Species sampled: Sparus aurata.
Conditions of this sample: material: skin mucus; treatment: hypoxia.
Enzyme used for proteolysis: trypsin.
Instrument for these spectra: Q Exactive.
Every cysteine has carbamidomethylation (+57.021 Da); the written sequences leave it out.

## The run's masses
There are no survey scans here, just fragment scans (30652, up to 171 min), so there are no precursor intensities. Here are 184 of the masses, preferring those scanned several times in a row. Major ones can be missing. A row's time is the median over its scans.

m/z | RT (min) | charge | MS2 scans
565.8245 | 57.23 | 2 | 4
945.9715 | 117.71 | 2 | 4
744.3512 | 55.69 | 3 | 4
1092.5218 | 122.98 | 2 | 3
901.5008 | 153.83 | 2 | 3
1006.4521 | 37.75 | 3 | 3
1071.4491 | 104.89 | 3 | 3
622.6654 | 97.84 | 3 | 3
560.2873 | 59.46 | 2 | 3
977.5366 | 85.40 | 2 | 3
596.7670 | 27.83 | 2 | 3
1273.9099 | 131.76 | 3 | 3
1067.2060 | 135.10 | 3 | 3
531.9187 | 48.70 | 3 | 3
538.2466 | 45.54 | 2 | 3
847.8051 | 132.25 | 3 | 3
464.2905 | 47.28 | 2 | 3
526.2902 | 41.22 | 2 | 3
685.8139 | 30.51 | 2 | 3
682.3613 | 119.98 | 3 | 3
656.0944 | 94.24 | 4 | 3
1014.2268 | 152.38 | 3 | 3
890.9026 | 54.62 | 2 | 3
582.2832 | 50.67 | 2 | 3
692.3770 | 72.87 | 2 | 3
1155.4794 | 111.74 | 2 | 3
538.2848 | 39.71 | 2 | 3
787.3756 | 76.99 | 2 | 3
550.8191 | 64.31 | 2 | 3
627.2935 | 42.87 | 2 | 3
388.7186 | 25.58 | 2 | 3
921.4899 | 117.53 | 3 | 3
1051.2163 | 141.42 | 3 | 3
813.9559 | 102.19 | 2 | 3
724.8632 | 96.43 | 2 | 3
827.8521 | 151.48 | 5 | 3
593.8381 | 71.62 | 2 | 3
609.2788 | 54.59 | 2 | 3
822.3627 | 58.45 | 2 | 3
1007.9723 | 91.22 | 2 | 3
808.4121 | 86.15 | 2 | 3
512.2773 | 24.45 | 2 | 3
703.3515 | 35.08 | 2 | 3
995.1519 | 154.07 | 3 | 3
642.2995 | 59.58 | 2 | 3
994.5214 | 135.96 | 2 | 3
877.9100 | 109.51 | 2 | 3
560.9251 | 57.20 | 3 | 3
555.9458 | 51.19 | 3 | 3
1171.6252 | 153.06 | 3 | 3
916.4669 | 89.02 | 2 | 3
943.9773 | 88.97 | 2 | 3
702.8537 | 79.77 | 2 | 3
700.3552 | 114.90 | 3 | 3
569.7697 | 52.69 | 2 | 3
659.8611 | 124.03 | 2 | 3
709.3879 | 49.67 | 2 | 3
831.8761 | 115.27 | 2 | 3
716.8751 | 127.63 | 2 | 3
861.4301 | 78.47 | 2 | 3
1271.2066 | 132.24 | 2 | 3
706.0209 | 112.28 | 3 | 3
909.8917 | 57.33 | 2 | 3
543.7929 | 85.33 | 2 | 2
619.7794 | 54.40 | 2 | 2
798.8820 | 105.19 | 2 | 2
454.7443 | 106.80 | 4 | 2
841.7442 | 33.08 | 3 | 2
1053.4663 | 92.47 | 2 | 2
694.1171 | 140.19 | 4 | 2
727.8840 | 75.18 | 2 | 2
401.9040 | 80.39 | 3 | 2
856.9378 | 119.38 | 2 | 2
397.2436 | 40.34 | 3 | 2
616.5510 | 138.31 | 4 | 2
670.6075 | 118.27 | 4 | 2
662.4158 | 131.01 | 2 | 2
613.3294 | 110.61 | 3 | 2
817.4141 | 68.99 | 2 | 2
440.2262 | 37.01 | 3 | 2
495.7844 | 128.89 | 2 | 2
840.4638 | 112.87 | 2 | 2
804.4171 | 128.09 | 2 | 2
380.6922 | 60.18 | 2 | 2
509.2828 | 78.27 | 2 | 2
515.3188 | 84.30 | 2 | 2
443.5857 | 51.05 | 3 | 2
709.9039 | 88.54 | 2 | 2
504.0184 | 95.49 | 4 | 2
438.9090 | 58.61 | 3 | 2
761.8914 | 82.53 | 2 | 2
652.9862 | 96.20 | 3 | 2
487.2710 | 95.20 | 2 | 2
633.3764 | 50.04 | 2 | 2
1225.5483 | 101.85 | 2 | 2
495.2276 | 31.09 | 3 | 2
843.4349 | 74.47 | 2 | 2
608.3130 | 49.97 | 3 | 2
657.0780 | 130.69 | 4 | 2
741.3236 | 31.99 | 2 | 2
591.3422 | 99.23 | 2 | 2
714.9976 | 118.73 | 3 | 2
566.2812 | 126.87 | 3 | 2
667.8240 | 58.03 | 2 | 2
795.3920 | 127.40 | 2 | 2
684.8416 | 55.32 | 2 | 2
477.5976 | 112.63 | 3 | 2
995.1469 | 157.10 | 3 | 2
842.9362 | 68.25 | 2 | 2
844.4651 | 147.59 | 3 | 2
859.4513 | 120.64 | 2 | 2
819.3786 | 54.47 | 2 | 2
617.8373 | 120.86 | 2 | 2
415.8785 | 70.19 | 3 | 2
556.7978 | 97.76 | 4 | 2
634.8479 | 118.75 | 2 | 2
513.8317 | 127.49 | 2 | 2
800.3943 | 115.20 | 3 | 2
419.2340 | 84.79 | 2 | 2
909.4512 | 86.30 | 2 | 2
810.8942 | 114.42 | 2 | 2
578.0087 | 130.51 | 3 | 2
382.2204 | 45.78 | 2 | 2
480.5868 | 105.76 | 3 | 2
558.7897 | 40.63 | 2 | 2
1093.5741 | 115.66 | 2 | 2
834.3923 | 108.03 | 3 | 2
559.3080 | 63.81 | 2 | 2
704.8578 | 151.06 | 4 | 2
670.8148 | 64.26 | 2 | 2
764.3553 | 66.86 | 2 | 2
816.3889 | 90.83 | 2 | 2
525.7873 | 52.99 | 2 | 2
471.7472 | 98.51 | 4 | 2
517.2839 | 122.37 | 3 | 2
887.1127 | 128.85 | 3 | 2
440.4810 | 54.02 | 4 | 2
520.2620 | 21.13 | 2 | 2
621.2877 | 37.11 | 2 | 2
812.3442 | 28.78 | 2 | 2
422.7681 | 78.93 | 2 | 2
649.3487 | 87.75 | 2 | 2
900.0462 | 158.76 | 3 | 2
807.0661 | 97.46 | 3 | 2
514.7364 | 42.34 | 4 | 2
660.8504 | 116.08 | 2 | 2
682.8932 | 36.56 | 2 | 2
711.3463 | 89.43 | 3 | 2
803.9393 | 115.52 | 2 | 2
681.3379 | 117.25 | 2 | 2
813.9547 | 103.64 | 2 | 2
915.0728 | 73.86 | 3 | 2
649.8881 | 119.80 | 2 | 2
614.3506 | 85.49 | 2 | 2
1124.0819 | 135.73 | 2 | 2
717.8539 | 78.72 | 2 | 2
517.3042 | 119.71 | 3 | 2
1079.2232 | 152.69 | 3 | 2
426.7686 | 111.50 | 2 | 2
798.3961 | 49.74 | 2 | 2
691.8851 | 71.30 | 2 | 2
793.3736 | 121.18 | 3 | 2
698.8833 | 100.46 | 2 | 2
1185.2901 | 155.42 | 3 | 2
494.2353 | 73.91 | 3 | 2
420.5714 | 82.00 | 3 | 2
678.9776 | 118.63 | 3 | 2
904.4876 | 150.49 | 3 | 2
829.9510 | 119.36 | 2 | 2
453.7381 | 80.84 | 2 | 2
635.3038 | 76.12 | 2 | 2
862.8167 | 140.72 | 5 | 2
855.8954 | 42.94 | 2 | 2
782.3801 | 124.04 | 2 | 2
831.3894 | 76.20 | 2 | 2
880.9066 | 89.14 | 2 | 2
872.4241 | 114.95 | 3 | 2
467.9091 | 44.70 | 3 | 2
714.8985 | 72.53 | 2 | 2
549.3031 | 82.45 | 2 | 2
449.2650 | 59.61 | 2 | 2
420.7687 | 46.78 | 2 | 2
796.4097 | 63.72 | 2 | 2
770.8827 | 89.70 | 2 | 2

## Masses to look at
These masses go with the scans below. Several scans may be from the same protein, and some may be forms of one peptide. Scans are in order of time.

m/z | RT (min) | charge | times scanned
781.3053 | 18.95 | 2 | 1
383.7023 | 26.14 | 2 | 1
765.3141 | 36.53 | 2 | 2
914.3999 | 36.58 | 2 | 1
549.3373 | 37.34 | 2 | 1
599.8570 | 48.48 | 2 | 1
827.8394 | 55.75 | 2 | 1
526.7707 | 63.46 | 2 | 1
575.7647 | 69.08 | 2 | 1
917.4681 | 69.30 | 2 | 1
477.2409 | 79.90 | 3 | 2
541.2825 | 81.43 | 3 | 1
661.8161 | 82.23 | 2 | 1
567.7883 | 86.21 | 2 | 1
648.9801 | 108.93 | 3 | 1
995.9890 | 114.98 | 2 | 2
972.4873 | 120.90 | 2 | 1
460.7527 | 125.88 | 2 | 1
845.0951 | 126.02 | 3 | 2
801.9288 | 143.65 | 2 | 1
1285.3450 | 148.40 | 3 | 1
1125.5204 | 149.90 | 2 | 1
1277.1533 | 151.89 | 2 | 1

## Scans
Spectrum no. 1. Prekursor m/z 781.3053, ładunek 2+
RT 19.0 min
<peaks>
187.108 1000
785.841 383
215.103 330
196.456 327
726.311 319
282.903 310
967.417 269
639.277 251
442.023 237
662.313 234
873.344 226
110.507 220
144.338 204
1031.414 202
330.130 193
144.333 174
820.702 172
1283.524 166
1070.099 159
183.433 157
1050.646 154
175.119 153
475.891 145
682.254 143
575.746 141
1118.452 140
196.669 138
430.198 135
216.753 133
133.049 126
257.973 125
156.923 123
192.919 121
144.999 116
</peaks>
Likeliest peptide: DVDNSGTM[+15.9949]SSTEM[+15.9949]R (almost certain, 99%)
Peak labels: 175.119 = y1; 187.108 = a2; 215.103 = b2; 330.130 = b3; 639.277 = y5; 662.313 = y6-CH4SO; 726.311 = y6; 873.344 = y7; 967.417 = y9-CH4SO; 1031.414 = y9; 1118.452 = y10; 1283.524 = y12-CH4SO

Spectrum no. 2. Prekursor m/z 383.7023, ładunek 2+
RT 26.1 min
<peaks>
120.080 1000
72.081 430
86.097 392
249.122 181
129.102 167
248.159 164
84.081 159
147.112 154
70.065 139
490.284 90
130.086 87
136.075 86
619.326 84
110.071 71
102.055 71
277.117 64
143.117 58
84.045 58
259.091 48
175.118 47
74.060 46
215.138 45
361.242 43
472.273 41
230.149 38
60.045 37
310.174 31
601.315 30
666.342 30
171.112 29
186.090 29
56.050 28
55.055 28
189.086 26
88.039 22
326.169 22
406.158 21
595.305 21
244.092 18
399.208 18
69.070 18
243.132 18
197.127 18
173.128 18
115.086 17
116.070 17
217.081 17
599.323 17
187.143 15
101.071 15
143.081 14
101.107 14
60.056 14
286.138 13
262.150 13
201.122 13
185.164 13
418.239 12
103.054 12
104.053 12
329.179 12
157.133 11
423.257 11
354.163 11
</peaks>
Likeliest peptide: unknown

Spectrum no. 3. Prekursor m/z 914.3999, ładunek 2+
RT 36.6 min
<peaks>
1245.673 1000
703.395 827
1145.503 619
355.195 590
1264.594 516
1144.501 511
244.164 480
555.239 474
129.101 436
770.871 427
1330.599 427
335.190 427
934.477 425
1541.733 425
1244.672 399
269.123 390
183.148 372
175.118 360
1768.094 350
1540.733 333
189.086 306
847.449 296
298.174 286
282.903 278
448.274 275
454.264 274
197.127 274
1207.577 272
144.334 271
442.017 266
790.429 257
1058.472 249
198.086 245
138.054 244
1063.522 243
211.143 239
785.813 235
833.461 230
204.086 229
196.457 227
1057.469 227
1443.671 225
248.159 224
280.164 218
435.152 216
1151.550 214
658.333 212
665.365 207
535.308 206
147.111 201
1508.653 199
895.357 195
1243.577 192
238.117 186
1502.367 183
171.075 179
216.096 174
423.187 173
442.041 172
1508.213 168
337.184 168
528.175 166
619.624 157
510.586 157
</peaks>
Likeliest peptide: TSMDEGGSESGSPASLSTK (almost certain, 99%)
Peak labels: 129.101 = y1-H2O; 147.111 = y1; 171.075 = b2-H2O; 189.086 = b2; 248.159 = y2; 335.190 = y3; 435.152 = b4; 448.274 = y4; 535.308 = y5; 703.395 = y7; 790.429 = y8; 847.449 = y9; 934.477 = y10; 1063.522 = y11; 1207.577 = y13; 1264.594 = y14; 1508.653 = y16

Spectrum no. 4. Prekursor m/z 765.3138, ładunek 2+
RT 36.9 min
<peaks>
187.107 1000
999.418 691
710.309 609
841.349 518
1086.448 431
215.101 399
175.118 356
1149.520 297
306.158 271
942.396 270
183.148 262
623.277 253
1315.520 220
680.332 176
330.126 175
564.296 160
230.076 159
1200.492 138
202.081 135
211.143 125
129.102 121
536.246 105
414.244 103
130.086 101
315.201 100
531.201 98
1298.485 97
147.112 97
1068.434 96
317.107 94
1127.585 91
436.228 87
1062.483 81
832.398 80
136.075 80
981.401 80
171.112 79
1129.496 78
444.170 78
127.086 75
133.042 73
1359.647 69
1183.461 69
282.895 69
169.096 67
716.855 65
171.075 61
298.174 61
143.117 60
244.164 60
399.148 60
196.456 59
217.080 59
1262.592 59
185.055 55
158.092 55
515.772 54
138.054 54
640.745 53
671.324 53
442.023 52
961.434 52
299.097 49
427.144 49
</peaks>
Against scan 1, this peptide measures about 31.98 Da lighter. Recurring here: that scan's b2, b3 and y1. Moved by the same mass: that scan's y7 to 841.349, y9 to 999.418, y10 to 1086.448.
Likeliest peptide: DVDNSGTMSSTEMR (almost certain, 99%)
Peak labels: 158.092 = y1-NH3; 175.118 = y1; 187.107 = a2; 202.081 = internal NS; 215.101 = b2; 230.076 = internal DN; 299.097 = internal DNS-H2O; 306.158 = y2; 317.107 = internal DNS; 330.126 = b3; 427.144 = b4-NH3; 444.170 = b4; 531.201 = b5; 536.246 = y4; 623.277 = y5; 710.309 = y6; 841.349 = y7; 942.396 = y8; 981.401 = y9-H2O; 999.418 = y9; 1068.434 = y10-H2O; 1086.448 = y10; 1183.461 = y11-NH3; 1200.492 = y11; 1298.485 = y12-NH3; 1315.520 = y12
Likely co-fragmented peptide: VAPLSTETEASEPAK/2 at m/z 765.39, with 147.112 = y1; 171.112 = b2; 315.201 = y3; 832.398 = y8; 1062.483 = y10; 1149.520 = y11; 1359.647 = y13

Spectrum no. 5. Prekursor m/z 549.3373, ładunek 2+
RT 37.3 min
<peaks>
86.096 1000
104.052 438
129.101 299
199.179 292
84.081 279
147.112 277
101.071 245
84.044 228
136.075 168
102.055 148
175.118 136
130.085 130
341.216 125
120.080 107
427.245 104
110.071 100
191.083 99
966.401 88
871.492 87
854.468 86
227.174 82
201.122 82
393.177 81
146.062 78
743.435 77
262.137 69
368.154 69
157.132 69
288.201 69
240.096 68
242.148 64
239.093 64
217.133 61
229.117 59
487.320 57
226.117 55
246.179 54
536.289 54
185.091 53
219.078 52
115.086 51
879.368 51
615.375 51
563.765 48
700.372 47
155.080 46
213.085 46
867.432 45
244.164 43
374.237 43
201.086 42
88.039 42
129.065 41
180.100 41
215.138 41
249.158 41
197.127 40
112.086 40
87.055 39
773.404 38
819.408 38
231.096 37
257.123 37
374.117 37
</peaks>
Likeliest peptide: IIQQQLQVK (almost certain, 99%)
Peak labels: 84.044 = immonium Q-NH3; 84.081 = immonium K-NH3; 86.096 = immonium L/I; 101.071 = immonium Q; 129.101 = y1-H2O; 130.085 = y1-NH3; 147.112 = y1; 199.179 = a2; 227.174 = b2; 244.164 = y4(2+); 246.179 = y2; 341.216 = internal LQV; 374.237 = y3; 487.320 = y4; 615.375 = y5; 743.435 = y6; 854.468 = y7-NH3; 871.492 = y7

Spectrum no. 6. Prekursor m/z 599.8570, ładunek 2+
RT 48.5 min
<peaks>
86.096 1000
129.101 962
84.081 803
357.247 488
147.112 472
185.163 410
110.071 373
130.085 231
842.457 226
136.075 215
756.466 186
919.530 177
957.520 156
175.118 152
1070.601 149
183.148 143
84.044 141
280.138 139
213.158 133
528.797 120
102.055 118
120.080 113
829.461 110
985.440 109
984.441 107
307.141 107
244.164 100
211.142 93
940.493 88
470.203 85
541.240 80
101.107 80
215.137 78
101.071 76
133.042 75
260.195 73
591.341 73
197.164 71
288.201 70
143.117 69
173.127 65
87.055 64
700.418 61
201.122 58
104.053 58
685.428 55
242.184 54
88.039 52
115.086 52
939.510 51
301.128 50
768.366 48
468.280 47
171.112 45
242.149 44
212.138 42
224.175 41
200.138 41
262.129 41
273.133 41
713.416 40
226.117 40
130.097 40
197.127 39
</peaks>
Likeliest peptide: KLQETLEPLK (almost certain, 99%)
Peak labels: 84.044 = immonium E-H2O; 84.081 = immonium K-NH3; 86.096 = immonium L/I; 101.071 = immonium Q; 101.107 = a1; 102.055 = immonium E; 129.101 = y1-H2O; 130.085 = y1-NH3; 147.112 = y1; 224.175 = b2-H2O; 242.184 = b2; 260.195 = y2; 357.247 = y3; 468.280 = y4-H2O; 591.341 = precursor-NH3(2+); 700.418 = y6; 713.416 = b6; 829.461 = y7; 842.457 = b7; 939.510 = b8; 940.493 = y8-NH3; 957.520 = y8; 1070.601 = y9

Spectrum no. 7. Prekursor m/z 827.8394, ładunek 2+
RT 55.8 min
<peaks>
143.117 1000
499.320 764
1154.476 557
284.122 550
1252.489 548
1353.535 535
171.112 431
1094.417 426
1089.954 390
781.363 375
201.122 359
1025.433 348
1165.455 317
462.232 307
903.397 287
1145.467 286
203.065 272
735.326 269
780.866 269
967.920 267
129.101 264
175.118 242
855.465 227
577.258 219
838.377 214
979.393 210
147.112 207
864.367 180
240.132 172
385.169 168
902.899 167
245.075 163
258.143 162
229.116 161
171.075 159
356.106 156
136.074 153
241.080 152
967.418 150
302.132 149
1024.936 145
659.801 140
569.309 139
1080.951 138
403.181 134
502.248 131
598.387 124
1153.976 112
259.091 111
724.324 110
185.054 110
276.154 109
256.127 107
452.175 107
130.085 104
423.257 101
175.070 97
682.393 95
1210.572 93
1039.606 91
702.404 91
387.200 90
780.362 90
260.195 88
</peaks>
Likeliest peptide: DSVTSADDESADWEK (almost certain, 99%)
Peak labels: 129.101 = y1-H2O; 130.085 = y1-NH3; 147.112 = y1; 175.070 = a2; 185.054 = b2-H2O; 203.065 = b2; 258.143 = y2-H2O; 276.154 = y2; 284.122 = b3-H2O; 302.132 = b3; 385.169 = b4-H2O; 403.181 = b4; 462.232 = y3; 577.258 = y4; 735.326 = y6; 864.367 = y7; 979.393 = y8; 1094.417 = y9; 1165.455 = y10; 1252.489 = y11; 1353.535 = y12

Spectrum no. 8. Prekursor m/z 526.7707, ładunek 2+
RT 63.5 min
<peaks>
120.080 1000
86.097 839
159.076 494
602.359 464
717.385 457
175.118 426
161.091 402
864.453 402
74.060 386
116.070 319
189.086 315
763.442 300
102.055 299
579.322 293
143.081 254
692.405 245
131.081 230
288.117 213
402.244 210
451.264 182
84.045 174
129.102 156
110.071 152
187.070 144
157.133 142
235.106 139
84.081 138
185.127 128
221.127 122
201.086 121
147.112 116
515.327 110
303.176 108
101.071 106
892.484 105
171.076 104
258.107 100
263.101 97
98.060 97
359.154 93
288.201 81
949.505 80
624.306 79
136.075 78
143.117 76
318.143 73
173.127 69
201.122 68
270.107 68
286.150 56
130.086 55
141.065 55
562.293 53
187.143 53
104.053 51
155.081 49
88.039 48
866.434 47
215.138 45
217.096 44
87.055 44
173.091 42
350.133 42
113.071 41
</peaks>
Likeliest peptide: STFDSLVQR (almost certain, 99%)
Peak labels: 74.060 = immonium T; 84.045 = immonium Q-NH3; 86.097 = immonium L/I; 88.039 = immonium D; 101.071 = immonium Q; 120.080 = immonium F; 161.091 = a2; 171.076 = b2-H2O; 173.127 = internal SL-CO; 175.118 = y1; 189.086 = b2; 201.122 = internal SL; 235.106 = internal FD-CO; 263.101 = internal FD; 286.150 = y2-NH3; 303.176 = y2; 318.143 = b3-H2O; 350.133 = internal FDS; 402.244 = y3; 515.327 = y4; 602.359 = y5; 717.385 = y6; 864.453 = y7

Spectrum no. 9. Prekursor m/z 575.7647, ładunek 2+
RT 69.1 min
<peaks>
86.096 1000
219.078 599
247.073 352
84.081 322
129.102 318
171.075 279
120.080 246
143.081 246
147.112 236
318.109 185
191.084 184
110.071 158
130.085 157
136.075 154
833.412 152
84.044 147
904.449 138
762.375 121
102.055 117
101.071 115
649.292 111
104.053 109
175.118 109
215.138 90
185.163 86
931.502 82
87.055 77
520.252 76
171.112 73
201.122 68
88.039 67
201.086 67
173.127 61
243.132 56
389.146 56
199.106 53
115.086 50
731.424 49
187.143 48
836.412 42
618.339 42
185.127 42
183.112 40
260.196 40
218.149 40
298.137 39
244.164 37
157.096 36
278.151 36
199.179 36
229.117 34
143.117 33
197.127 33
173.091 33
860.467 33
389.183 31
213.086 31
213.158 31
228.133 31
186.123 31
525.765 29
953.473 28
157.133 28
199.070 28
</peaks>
Likeliest peptide: DMAALENQMK (almost certain, 99%)
Peak labels: 84.044 = immonium E-H2O; 84.081 = immonium K-NH3; 86.096 = immonium L/I; 87.055 = immonium N; 88.039 = a1; 101.071 = immonium Q; 102.055 = immonium E; 104.053 = immonium M; 115.086 = internal AA-CO; 129.102 = y1-H2O; 130.085 = y1-NH3; 143.081 = internal AA; 147.112 = y1; 157.133 = internal AL-CO; 185.127 = internal AL; 215.138 = internal LE-CO; 219.078 = a2; 243.132 = internal LE; 247.073 = b2; 278.151 = y2; 318.109 = b3; 389.146 = b4; 389.183 = y3-NH3; 520.252 = y4; 649.292 = y5; 762.375 = y6; 833.412 = y7; 904.449 = y8

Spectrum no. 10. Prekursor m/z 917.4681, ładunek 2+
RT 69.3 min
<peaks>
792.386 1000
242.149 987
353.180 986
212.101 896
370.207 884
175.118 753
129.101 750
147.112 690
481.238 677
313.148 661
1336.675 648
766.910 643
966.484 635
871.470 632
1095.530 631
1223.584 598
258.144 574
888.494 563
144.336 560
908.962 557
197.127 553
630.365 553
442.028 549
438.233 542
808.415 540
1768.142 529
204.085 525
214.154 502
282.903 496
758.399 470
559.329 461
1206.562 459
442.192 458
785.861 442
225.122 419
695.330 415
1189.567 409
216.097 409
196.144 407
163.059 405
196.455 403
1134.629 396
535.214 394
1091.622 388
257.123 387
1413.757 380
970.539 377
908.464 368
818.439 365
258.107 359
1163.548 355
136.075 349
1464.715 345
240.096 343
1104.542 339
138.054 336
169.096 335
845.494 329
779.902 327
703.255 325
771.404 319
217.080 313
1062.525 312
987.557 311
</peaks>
Likeliest peptide: QLQQLQEGTLQEYQK (almost certain, 99%)
Peak labels: 129.101 = y1-H2O; 136.075 = immonium Y; 147.112 = y1; 214.154 = a2; 225.122 = b2-NH3; 242.149 = b2; 258.144 = y2-NH3; 353.180 = b3-NH3; 370.207 = b3; 438.233 = y3; 481.238 = b4-NH3; 695.330 = y5; 808.415 = y6; 908.464 = precursor-H2O(2+); 908.962 = precursor-NH3(2+); 966.484 = y8; 1095.530 = y9; 1206.562 = y10-NH3; 1223.584 = y10; 1336.675 = y11; 1464.715 = y12

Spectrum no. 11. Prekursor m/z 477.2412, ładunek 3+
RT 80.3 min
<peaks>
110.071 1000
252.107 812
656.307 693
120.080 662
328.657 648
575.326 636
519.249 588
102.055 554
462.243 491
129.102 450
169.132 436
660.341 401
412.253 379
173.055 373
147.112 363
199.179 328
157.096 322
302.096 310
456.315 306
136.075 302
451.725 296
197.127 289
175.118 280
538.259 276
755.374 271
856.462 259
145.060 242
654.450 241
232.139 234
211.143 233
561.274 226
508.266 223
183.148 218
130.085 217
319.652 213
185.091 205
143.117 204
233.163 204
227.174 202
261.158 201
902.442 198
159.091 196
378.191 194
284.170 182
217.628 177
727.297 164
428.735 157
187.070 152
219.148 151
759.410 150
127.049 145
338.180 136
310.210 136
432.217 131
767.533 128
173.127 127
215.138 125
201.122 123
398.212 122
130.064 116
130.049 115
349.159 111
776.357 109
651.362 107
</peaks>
Likeliest peptide: DGELLFVHSAEGR (almost certain, 99%)
Peak labels: 102.055 = immonium E; 110.071 = immonium H; 120.080 = immonium F; 145.060 = a2; 173.055 = b2; 175.118 = y1; 232.139 = y2; 302.096 = b3; 319.652 = y6-H2O(2+); 328.657 = y6(2+); 378.191 = y7(2+); 432.217 = y4; 451.725 = y8(2+); 508.266 = y9(2+); 519.249 = y5; 656.307 = y6; 755.374 = y7; 902.442 = y8
Likely co-fragmented peptide: HNPLLPVVYNHK/3 at m/z 477.60, with 147.112 = y1; 252.107 = b2; 284.170 = y2; 349.159 = b3; 398.212 = y3; 462.243 = b4; 561.274 = y4; 575.326 = b5; 660.341 = y5; 759.410 = y6; 856.462 = y7

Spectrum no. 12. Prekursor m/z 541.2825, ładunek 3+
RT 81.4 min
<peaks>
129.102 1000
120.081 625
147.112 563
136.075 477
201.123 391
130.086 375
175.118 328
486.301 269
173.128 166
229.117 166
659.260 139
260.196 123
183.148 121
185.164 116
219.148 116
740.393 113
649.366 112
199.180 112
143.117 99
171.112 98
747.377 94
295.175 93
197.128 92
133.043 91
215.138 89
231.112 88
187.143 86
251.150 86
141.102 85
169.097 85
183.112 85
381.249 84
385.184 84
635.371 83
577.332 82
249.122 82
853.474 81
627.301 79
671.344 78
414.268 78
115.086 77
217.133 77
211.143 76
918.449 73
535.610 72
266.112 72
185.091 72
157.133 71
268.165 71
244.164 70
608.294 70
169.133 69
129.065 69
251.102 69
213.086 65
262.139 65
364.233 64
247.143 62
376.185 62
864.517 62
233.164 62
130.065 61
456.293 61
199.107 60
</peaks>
Likeliest peptide: KGDQDDVTKLDFLK (highly likely, 90%)
Peak labels: 120.081 = immonium F; 129.102 = y1-H2O; 130.086 = y1-NH3; 147.112 = y1; 169.097 = b2-NH3; 260.196 = y2; 376.185 = internal LDF; 535.610 = precursor-NH3(3+); 608.294 = b11(2+); 635.371 = y5; 659.260 = b6; 747.377 = y13(2+); 864.517 = y7

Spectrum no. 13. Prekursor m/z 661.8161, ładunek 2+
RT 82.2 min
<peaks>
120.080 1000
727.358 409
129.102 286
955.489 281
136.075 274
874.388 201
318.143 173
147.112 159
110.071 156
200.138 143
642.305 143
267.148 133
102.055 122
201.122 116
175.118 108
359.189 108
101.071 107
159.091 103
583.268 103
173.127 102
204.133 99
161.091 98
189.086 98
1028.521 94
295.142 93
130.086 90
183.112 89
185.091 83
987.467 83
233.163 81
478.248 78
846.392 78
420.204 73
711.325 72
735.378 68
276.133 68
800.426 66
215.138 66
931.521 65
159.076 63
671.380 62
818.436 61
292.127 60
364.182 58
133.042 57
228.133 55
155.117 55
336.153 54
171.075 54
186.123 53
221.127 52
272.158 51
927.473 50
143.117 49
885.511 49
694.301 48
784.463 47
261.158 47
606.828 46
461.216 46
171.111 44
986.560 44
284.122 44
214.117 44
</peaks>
Likeliest peptide: TSFLYQYTDGK (almost certain, 99%)
Peak labels: 101.071 = immonium Q; 120.080 = immonium F; 129.102 = y1-H2O; 130.086 = y1-NH3; 136.075 = immonium Y; 147.112 = y1; 161.091 = a2; 171.075 = b2-H2O; 186.123 = y2-H2O; 189.086 = b2; 204.133 = y2; 318.143 = b3-H2O; 336.153 = b3; 420.204 = y4; 583.268 = y5; 694.301 = y6-NH3; 711.325 = y6; 874.388 = y7; 987.467 = y8

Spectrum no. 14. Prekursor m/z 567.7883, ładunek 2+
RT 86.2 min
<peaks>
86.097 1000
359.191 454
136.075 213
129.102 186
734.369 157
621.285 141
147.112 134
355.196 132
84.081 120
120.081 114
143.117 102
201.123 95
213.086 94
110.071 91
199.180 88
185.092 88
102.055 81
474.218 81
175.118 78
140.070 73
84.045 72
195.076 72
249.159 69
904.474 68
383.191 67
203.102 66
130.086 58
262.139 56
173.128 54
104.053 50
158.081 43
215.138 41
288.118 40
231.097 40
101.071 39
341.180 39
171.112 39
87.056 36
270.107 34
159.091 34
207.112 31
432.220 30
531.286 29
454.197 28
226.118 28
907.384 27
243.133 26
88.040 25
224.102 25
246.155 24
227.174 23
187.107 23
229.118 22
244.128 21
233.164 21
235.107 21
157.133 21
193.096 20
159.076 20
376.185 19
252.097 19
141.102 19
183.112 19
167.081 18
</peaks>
Likeliest peptide: ETGLLFDPDK (almost certain, 99%)
Peak labels: 84.045 = immonium E-H2O; 84.081 = immonium K-NH3; 86.097 = immonium L/I; 88.040 = immonium D; 102.055 = a1; 120.081 = immonium F; 129.102 = y1-H2O; 130.086 = y1-NH3; 143.117 = internal GL-CO; 147.112 = y1; 159.076 = internal TG; 171.112 = internal GL; 199.180 = internal LL-CO; 203.102 = a2; 213.086 = b2-H2O; 227.174 = internal LL; 231.097 = b2; 244.128 = y2-H2O; 262.139 = y2; 270.107 = b3-H2O; 288.118 = b3; 341.180 = y3-H2O; 359.191 = y3; 376.185 = internal LFD; 383.191 = b4-H2O; 474.218 = y4; 621.285 = y5; 734.369 = y6; 904.474 = y8

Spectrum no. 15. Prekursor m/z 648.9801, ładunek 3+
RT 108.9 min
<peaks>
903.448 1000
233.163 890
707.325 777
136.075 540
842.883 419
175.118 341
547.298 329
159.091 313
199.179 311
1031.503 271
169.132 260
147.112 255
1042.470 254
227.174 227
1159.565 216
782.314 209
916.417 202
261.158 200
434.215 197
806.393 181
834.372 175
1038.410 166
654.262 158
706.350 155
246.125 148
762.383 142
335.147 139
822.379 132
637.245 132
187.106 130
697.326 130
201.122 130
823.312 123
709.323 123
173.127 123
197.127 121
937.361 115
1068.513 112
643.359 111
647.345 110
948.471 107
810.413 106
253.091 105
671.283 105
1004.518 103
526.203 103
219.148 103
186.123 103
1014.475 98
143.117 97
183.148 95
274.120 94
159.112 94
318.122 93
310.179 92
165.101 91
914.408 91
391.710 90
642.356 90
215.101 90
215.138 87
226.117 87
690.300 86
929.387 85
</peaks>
Likeliest peptide: LFCLDHQQPVCLVCR (almost certain, 98%)
Peak labels: 169.132 = internal PV-CO; 175.118 = y1; 197.127 = internal PV; 226.117 = internal QP; 233.163 = a2; 246.125 = internal CL-CO; 253.091 = internal DH; 261.158 = b2; 274.120 = internal CL; 318.122 = y2-NH3; 335.147 = y2; 434.215 = y3; 526.203 = internal CLDH; 547.298 = y4; 690.300 = y5-NH3; 697.326 = y11-H2O(2+); 707.325 = y5; 806.393 = y6; 834.372 = y13-NH3(2+); 842.883 = y13(2+); 903.448 = y7; 914.408 = b7; 916.417 = y14(2+); 1014.475 = y8-NH3; 1031.503 = y8; 1042.470 = b8; 1159.565 = y9

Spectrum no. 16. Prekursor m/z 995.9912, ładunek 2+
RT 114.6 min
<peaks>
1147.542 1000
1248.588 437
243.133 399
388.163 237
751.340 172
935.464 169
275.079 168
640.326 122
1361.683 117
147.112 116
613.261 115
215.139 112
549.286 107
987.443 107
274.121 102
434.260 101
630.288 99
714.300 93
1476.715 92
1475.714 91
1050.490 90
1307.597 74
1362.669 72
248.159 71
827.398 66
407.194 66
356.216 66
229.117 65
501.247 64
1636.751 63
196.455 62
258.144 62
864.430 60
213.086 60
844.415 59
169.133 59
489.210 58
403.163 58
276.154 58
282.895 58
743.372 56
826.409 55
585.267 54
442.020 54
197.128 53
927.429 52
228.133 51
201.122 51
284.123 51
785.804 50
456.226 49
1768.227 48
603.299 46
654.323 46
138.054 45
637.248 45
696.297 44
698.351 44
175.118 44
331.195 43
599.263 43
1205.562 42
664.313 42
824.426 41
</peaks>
Likeliest peptide: LEICNLTPDALSDDSVTK (highly likely, 90%)
Peak labels: 147.112 = y1; 201.122 = internal LS; 213.086 = internal PD; 215.139 = a2; 228.133 = internal NL; 243.133 = b2; 248.159 = y2; 274.121 = internal IC; 275.079 = internal CN; 284.123 = internal PDA; 356.216 = b3; 388.163 = internal ICN; 403.163 = internal EIC; 434.260 = y4; 489.210 = internal CNLT; 501.247 = internal ICNL; 549.286 = y5; 599.263 = internal PDALSD; 613.261 = b5-NH3; 630.288 = b5; 664.313 = y6; 743.372 = b6; 751.340 = y7; 826.409 = b7-H2O; 827.398 = b7-NH3; 844.415 = b7; 864.430 = y8; 935.464 = y9; 1050.490 = y10; 1147.542 = y11; 1248.588 = y12; 1361.683 = y13; 1475.714 = y14; 1476.715 = y14+i

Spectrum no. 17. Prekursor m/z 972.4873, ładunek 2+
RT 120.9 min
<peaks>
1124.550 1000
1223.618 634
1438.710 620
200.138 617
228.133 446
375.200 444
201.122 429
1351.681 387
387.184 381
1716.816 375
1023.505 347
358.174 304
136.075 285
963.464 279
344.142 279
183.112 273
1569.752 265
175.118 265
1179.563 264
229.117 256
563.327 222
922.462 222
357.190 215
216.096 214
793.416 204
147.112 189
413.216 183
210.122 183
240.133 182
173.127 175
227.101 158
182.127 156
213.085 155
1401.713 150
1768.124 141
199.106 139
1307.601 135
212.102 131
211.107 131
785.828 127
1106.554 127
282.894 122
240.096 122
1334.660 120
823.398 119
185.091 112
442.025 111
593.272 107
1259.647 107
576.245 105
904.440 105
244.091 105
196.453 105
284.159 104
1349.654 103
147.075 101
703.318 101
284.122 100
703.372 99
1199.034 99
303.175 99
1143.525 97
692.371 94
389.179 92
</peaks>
Likeliest peptide: QVFMSQVTTETEFLQR (highly likely, 90%)
Peak labels: 173.127 = internal VT-CO; 175.118 = y1; 183.112 = internal VT-H2O; 200.138 = a2; 201.122 = internal VT; 210.122 = b2-H2O; 211.107 = b2-NH3; 216.096 = internal SQ; 228.133 = b2; 303.175 = y2; 357.190 = b3-H2O; 358.174 = b3-NH3; 375.200 = b3; 563.327 = y4; 576.245 = b5-NH3; 593.272 = b5; 692.371 = y5; 703.318 = b6-H2O; 793.416 = y6; 904.440 = y7-H2O; 922.462 = y7; 963.464 = precursor-H2O(2+); 1023.505 = y8; 1124.550 = y9; 1223.618 = y10; 1334.660 = y11-NH3; 1351.681 = y11; 1438.710 = y12; 1569.752 = y13; 1716.816 = y14

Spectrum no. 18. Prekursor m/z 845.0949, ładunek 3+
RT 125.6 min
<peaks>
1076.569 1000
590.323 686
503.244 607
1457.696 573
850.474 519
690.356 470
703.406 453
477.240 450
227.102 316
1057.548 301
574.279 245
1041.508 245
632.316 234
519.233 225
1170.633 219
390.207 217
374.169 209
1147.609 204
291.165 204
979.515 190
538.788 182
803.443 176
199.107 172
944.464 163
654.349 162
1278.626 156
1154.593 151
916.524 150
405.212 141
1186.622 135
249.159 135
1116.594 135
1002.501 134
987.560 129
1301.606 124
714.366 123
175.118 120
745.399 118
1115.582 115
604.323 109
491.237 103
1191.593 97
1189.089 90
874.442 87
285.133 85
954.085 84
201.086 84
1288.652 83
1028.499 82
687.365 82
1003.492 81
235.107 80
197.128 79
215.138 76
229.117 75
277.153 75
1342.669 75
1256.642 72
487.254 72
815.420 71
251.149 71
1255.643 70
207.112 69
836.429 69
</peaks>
Likeliest peptide: GVSWQRPTELTSDPEFIISGASR (almost certain, 99%)
Peak labels: 175.118 = y1; 197.128 = internal LT-H2O; 199.107 = internal PT; 215.138 = internal LT; 227.102 = internal PE; 374.169 = internal PEF; 390.207 = y4; 477.240 = y5; 487.254 = internal PEFI; 538.788 = y10(2+); 590.323 = y6; 687.365 = internal PEFIIS; 703.406 = y7; 714.366 = b6; 850.474 = y8; 979.515 = y9; 1041.508 = b9; 1076.569 = y10; 1154.593 = b10; 1189.089 = y21(2+); 1191.593 = y11; 1255.643 = b11; 1256.642 = b11+i; 1278.626 = y12; 1342.669 = b12; 1457.696 = b13

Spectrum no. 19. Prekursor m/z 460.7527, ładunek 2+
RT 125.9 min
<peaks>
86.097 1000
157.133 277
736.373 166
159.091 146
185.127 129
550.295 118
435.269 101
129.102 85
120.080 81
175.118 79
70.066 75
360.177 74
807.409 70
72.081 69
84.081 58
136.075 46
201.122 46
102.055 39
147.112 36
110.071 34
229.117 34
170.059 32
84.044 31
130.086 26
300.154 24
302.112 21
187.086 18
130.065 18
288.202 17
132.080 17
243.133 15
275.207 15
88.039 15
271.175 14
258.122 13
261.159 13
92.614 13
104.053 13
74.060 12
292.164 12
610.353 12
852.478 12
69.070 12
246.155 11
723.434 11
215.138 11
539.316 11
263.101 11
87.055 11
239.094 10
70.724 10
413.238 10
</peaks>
Likeliest peptide: LAWDFLR (almost certain, 99%)
Peak labels: 86.097 = immonium L/I; 88.039 = immonium D; 120.080 = immonium F; 157.133 = a2; 159.091 = immonium W; 175.118 = y1; 185.127 = b2; 258.122 = internal AW; 261.159 = internal FL; 263.101 = internal DF; 271.175 = y2-NH3; 288.202 = y2; 302.112 = internal WD; 360.177 = y5-NH3(2+); 435.269 = y3; 550.295 = y4; 736.373 = y5; 807.409 = y6

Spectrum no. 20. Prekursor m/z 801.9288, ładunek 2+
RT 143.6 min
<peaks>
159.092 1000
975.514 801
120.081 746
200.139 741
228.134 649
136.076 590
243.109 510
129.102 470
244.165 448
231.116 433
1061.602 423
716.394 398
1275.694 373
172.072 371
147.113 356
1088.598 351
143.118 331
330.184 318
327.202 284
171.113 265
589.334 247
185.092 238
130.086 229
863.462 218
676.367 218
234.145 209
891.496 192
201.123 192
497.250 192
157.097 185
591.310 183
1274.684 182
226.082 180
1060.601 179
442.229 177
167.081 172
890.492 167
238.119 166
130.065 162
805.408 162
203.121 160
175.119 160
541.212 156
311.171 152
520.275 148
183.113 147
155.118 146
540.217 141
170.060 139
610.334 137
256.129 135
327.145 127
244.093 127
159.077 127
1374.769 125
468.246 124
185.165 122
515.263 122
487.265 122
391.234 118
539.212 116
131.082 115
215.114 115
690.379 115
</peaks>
Likeliest peptide: GLGTWLGLESPTFPK (almost certain, 99%)
Peak labels: 120.081 = immonium F; 129.102 = y1-H2O; 130.086 = y1-NH3; 131.082 = internal GT-CO; 143.118 = a2; 147.113 = y1; 157.097 = internal SP-CO; 159.077 = internal GT; 159.092 = immonium W; 167.081 = internal SP-H2O; 171.113 = b2; 185.092 = internal SP; 200.139 = a3; 228.134 = b3; 244.165 = y2; 311.171 = b4-H2O; 391.234 = y3; 487.265 = a5; 497.250 = b5-H2O; 515.263 = b5; 589.334 = y5; 610.334 = b6-H2O; 676.367 = y6; 805.408 = y7; 975.514 = y9; 1088.598 = y10; 1274.684 = y11

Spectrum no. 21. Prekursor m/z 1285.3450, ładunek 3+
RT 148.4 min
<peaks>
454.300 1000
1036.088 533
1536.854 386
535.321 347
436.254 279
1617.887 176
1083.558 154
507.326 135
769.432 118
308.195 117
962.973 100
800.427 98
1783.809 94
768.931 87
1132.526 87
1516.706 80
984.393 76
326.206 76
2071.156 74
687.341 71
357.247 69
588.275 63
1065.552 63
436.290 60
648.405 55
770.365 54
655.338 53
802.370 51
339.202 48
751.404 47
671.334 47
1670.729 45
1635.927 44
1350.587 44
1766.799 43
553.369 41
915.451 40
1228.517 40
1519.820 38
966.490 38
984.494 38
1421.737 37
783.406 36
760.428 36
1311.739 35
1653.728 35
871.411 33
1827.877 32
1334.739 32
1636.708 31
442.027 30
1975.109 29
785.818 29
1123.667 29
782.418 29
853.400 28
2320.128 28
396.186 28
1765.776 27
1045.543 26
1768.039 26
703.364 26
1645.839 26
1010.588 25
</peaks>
Likeliest peptide: ISSSFDTMDPFGTGQVLPPLQVPQSTLQDTIVPPLK (highly likely, 90%)
Peak labels: 308.195 = internal LPP; 339.202 = internal PLQ; 357.247 = y3; 436.254 = internal PPLQ; 436.290 = y4-H2O; 454.300 = y4; 535.321 = internal PPLQV; 553.369 = y5; 588.275 = internal PFGTGQ; 655.338 = internal PQSTLQ; 768.931 = y14(2+); 769.432 = y14(2+)+i; 984.393 = b9; 1010.588 = y9; 1036.088 = y19(2+); 1123.667 = y10; 1228.517 = b11; 1311.739 = y12; 1519.820 = y14-NH3; 1536.854 = y14; 1635.927 = y15; 1670.729 = b16; 1766.799 = b17-NH3; 1783.809 = b17; 2071.156 = y19

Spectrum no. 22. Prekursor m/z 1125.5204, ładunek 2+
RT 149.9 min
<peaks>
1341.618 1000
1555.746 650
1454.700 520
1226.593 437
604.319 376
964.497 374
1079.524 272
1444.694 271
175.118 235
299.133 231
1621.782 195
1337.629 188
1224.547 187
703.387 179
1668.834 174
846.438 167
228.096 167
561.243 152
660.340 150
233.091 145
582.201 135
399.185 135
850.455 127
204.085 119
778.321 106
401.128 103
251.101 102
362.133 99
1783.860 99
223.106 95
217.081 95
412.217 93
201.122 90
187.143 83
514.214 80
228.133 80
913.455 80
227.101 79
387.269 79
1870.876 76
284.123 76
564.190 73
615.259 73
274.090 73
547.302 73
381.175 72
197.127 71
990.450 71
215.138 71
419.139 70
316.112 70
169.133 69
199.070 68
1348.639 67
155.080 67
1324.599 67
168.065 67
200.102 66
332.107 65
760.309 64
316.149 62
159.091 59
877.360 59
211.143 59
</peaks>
Likeliest peptide: YSESDLTIDFDNFVGCLVR (almost certain, 99%)
Peak labels: 175.118 = y1; 187.143 = internal LT-CO; 197.127 = internal LT-H2O; 199.070 = internal SE-H2O; 215.138 = internal LT; 217.081 = internal SE; 223.106 = a2; 233.091 = b2-H2O; 251.101 = b2; 316.149 = internal SDL; 332.107 = internal ESD; 362.133 = b3-H2O; 387.269 = y3; 419.139 = internal SESD; 547.302 = y4; 564.190 = b5-H2O; 582.201 = b5; 604.319 = y5; 703.387 = y6; 778.321 = b7-H2O; 850.455 = y7; 964.497 = y8; 1079.524 = y9; 1226.593 = y10; 1324.599 = y11-NH3; 1341.618 = y11; 1454.700 = y12; 1555.746 = y13; 1668.834 = y14; 1783.860 = y15; 1870.876 = y16

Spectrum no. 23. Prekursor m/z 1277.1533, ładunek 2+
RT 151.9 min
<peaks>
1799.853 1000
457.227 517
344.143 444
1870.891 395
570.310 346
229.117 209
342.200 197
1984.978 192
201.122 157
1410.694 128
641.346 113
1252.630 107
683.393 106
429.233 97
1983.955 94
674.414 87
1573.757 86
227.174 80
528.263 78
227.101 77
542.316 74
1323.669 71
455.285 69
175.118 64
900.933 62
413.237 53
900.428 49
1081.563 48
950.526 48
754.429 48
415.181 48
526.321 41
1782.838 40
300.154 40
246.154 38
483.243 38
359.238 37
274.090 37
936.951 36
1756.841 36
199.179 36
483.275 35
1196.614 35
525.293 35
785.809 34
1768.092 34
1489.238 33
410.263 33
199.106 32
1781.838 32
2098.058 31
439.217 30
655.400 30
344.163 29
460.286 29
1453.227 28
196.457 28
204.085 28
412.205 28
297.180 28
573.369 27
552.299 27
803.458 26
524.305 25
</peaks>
Likeliest peptide: DIDLLIAPEYSAGNMFETLTLAR (almost certain, 99%)
Peak labels: 175.118 = y1; 199.106 = internal PE-CO; 199.179 = internal LL-CO; 201.122 = a2; 227.101 = internal PE; 227.174 = internal LL; 229.117 = b2; 246.154 = y2; 342.200 = internal IDL; 344.143 = b3; 359.238 = y3; 429.233 = a4; 439.217 = b4-H2O; 455.285 = internal IDLL; 457.227 = b4; 460.286 = y4; 542.316 = a5; 552.299 = b5-H2O; 570.310 = b5; 573.369 = y5; 655.400 = a6; 674.414 = y6; 683.393 = b6; 754.429 = b7; 803.458 = y7; 900.428 = y16(2+); 900.933 = y16(2+)+i; 950.526 = y8; 1081.563 = y9; 1252.630 = y11; 1323.669 = y12; 1410.694 = y13; 1573.757 = y14; 1781.838 = y16-H2O; 1782.838 = y16-NH3; 1799.853 = y16; 1870.891 = y17

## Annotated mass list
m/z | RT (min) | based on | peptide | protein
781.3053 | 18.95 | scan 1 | DVDNSGTM[+15.9949]SSTEM[+15.9949]R | CAPN2
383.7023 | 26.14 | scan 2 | unassigned | -
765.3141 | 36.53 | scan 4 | DVDNSGTMSSTEMR | CAPN2
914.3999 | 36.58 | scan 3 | TSMDEGGSESGSPASLSTK | COG2
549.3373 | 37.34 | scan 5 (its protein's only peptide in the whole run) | IIQQQLQVK | Signal transducer and activator of transcription (A0A671V6R4) (rests on one peptide)
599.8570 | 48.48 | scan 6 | KLQETLEPLK | Tripartite motif containing 35-12 (A0A671W8I7)
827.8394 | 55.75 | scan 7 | DSVTSADDESADWEK | SYAP1
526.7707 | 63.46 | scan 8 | STFDSLVQR | SEC31B
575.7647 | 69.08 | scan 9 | DMAALENQMK | ERAP1
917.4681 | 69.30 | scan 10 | QLQQLQEGTLQEYQK | SUDS3
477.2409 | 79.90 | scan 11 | DGELLFVHSAEGR | CAPN2
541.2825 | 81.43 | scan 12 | KGDQDDVTKLDFLK | tm9sf5
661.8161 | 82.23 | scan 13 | TSFLYQYTDGK | RAB27A
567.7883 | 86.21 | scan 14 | ETGLLFDPDK | ERAP1
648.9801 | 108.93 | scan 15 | LFCLDHQQPVCLVCR | Tripartite motif containing 35-12 (A0A671W8I7)
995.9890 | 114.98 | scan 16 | LEICNLTPDALSDDSVTK | CAPN2
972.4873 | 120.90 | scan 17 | QVFMSQVTTETEFLQR | SEC31B
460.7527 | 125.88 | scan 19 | LAWDFLR | ERAP1
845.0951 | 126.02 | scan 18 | GVSWQRPTELTSDPEFIISGASR | CAPN2
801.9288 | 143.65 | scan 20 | GLGTWLGLESPTFPK | SYAP1
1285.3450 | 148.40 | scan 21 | ISSSFDTMDPFGTGQVLPPLQVPQSTLQDTIVPPLK | SEC31B
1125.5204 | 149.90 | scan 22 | YSESDLTIDFDNFVGCLVR | CAPN2
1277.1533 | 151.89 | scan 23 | DIDLLIAPEYSAGNMFETLTLAR | Cytosolic phospholipase A2 gamma-like (A0A671V3Z8)

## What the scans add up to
- Scans 1, 4, 11, 16, 18 and 22: 5 peptides of Calpain-2 catalytic subunit (CAPN2, A0A671TE09). These scans cover residues 72-94, 163-175, 339-356, 612-625 and 647-665 of its 691 residues.
- Scans 6 and 15: 2 peptides of Tripartite motif containing 35-12 (LOC115596142, A0A671W8I7). These scans cover residues 100-114 and 137-146 of its 470 residues.
- Scans 7 and 20: 2 peptides of Synapse-associated protein 1 (SYAP1, A0A671TFG9). These scans cover residues 4-18 and 317-331 of its 366 residues.
- Scans 8, 17 and 21: 3 peptides of Protein transport protein Sec31A (SEC31B, A0A671XY19). These scans cover residues 350-385, 425-440 and 1107-1115 of its 1206 residues.
- Scans 9, 14 and 19: 3 peptides of Aminopeptidase (ERAP1, A0A671WWM2). These scans cover residues 318-327, 685-694 and 842-848 of its 940 residues.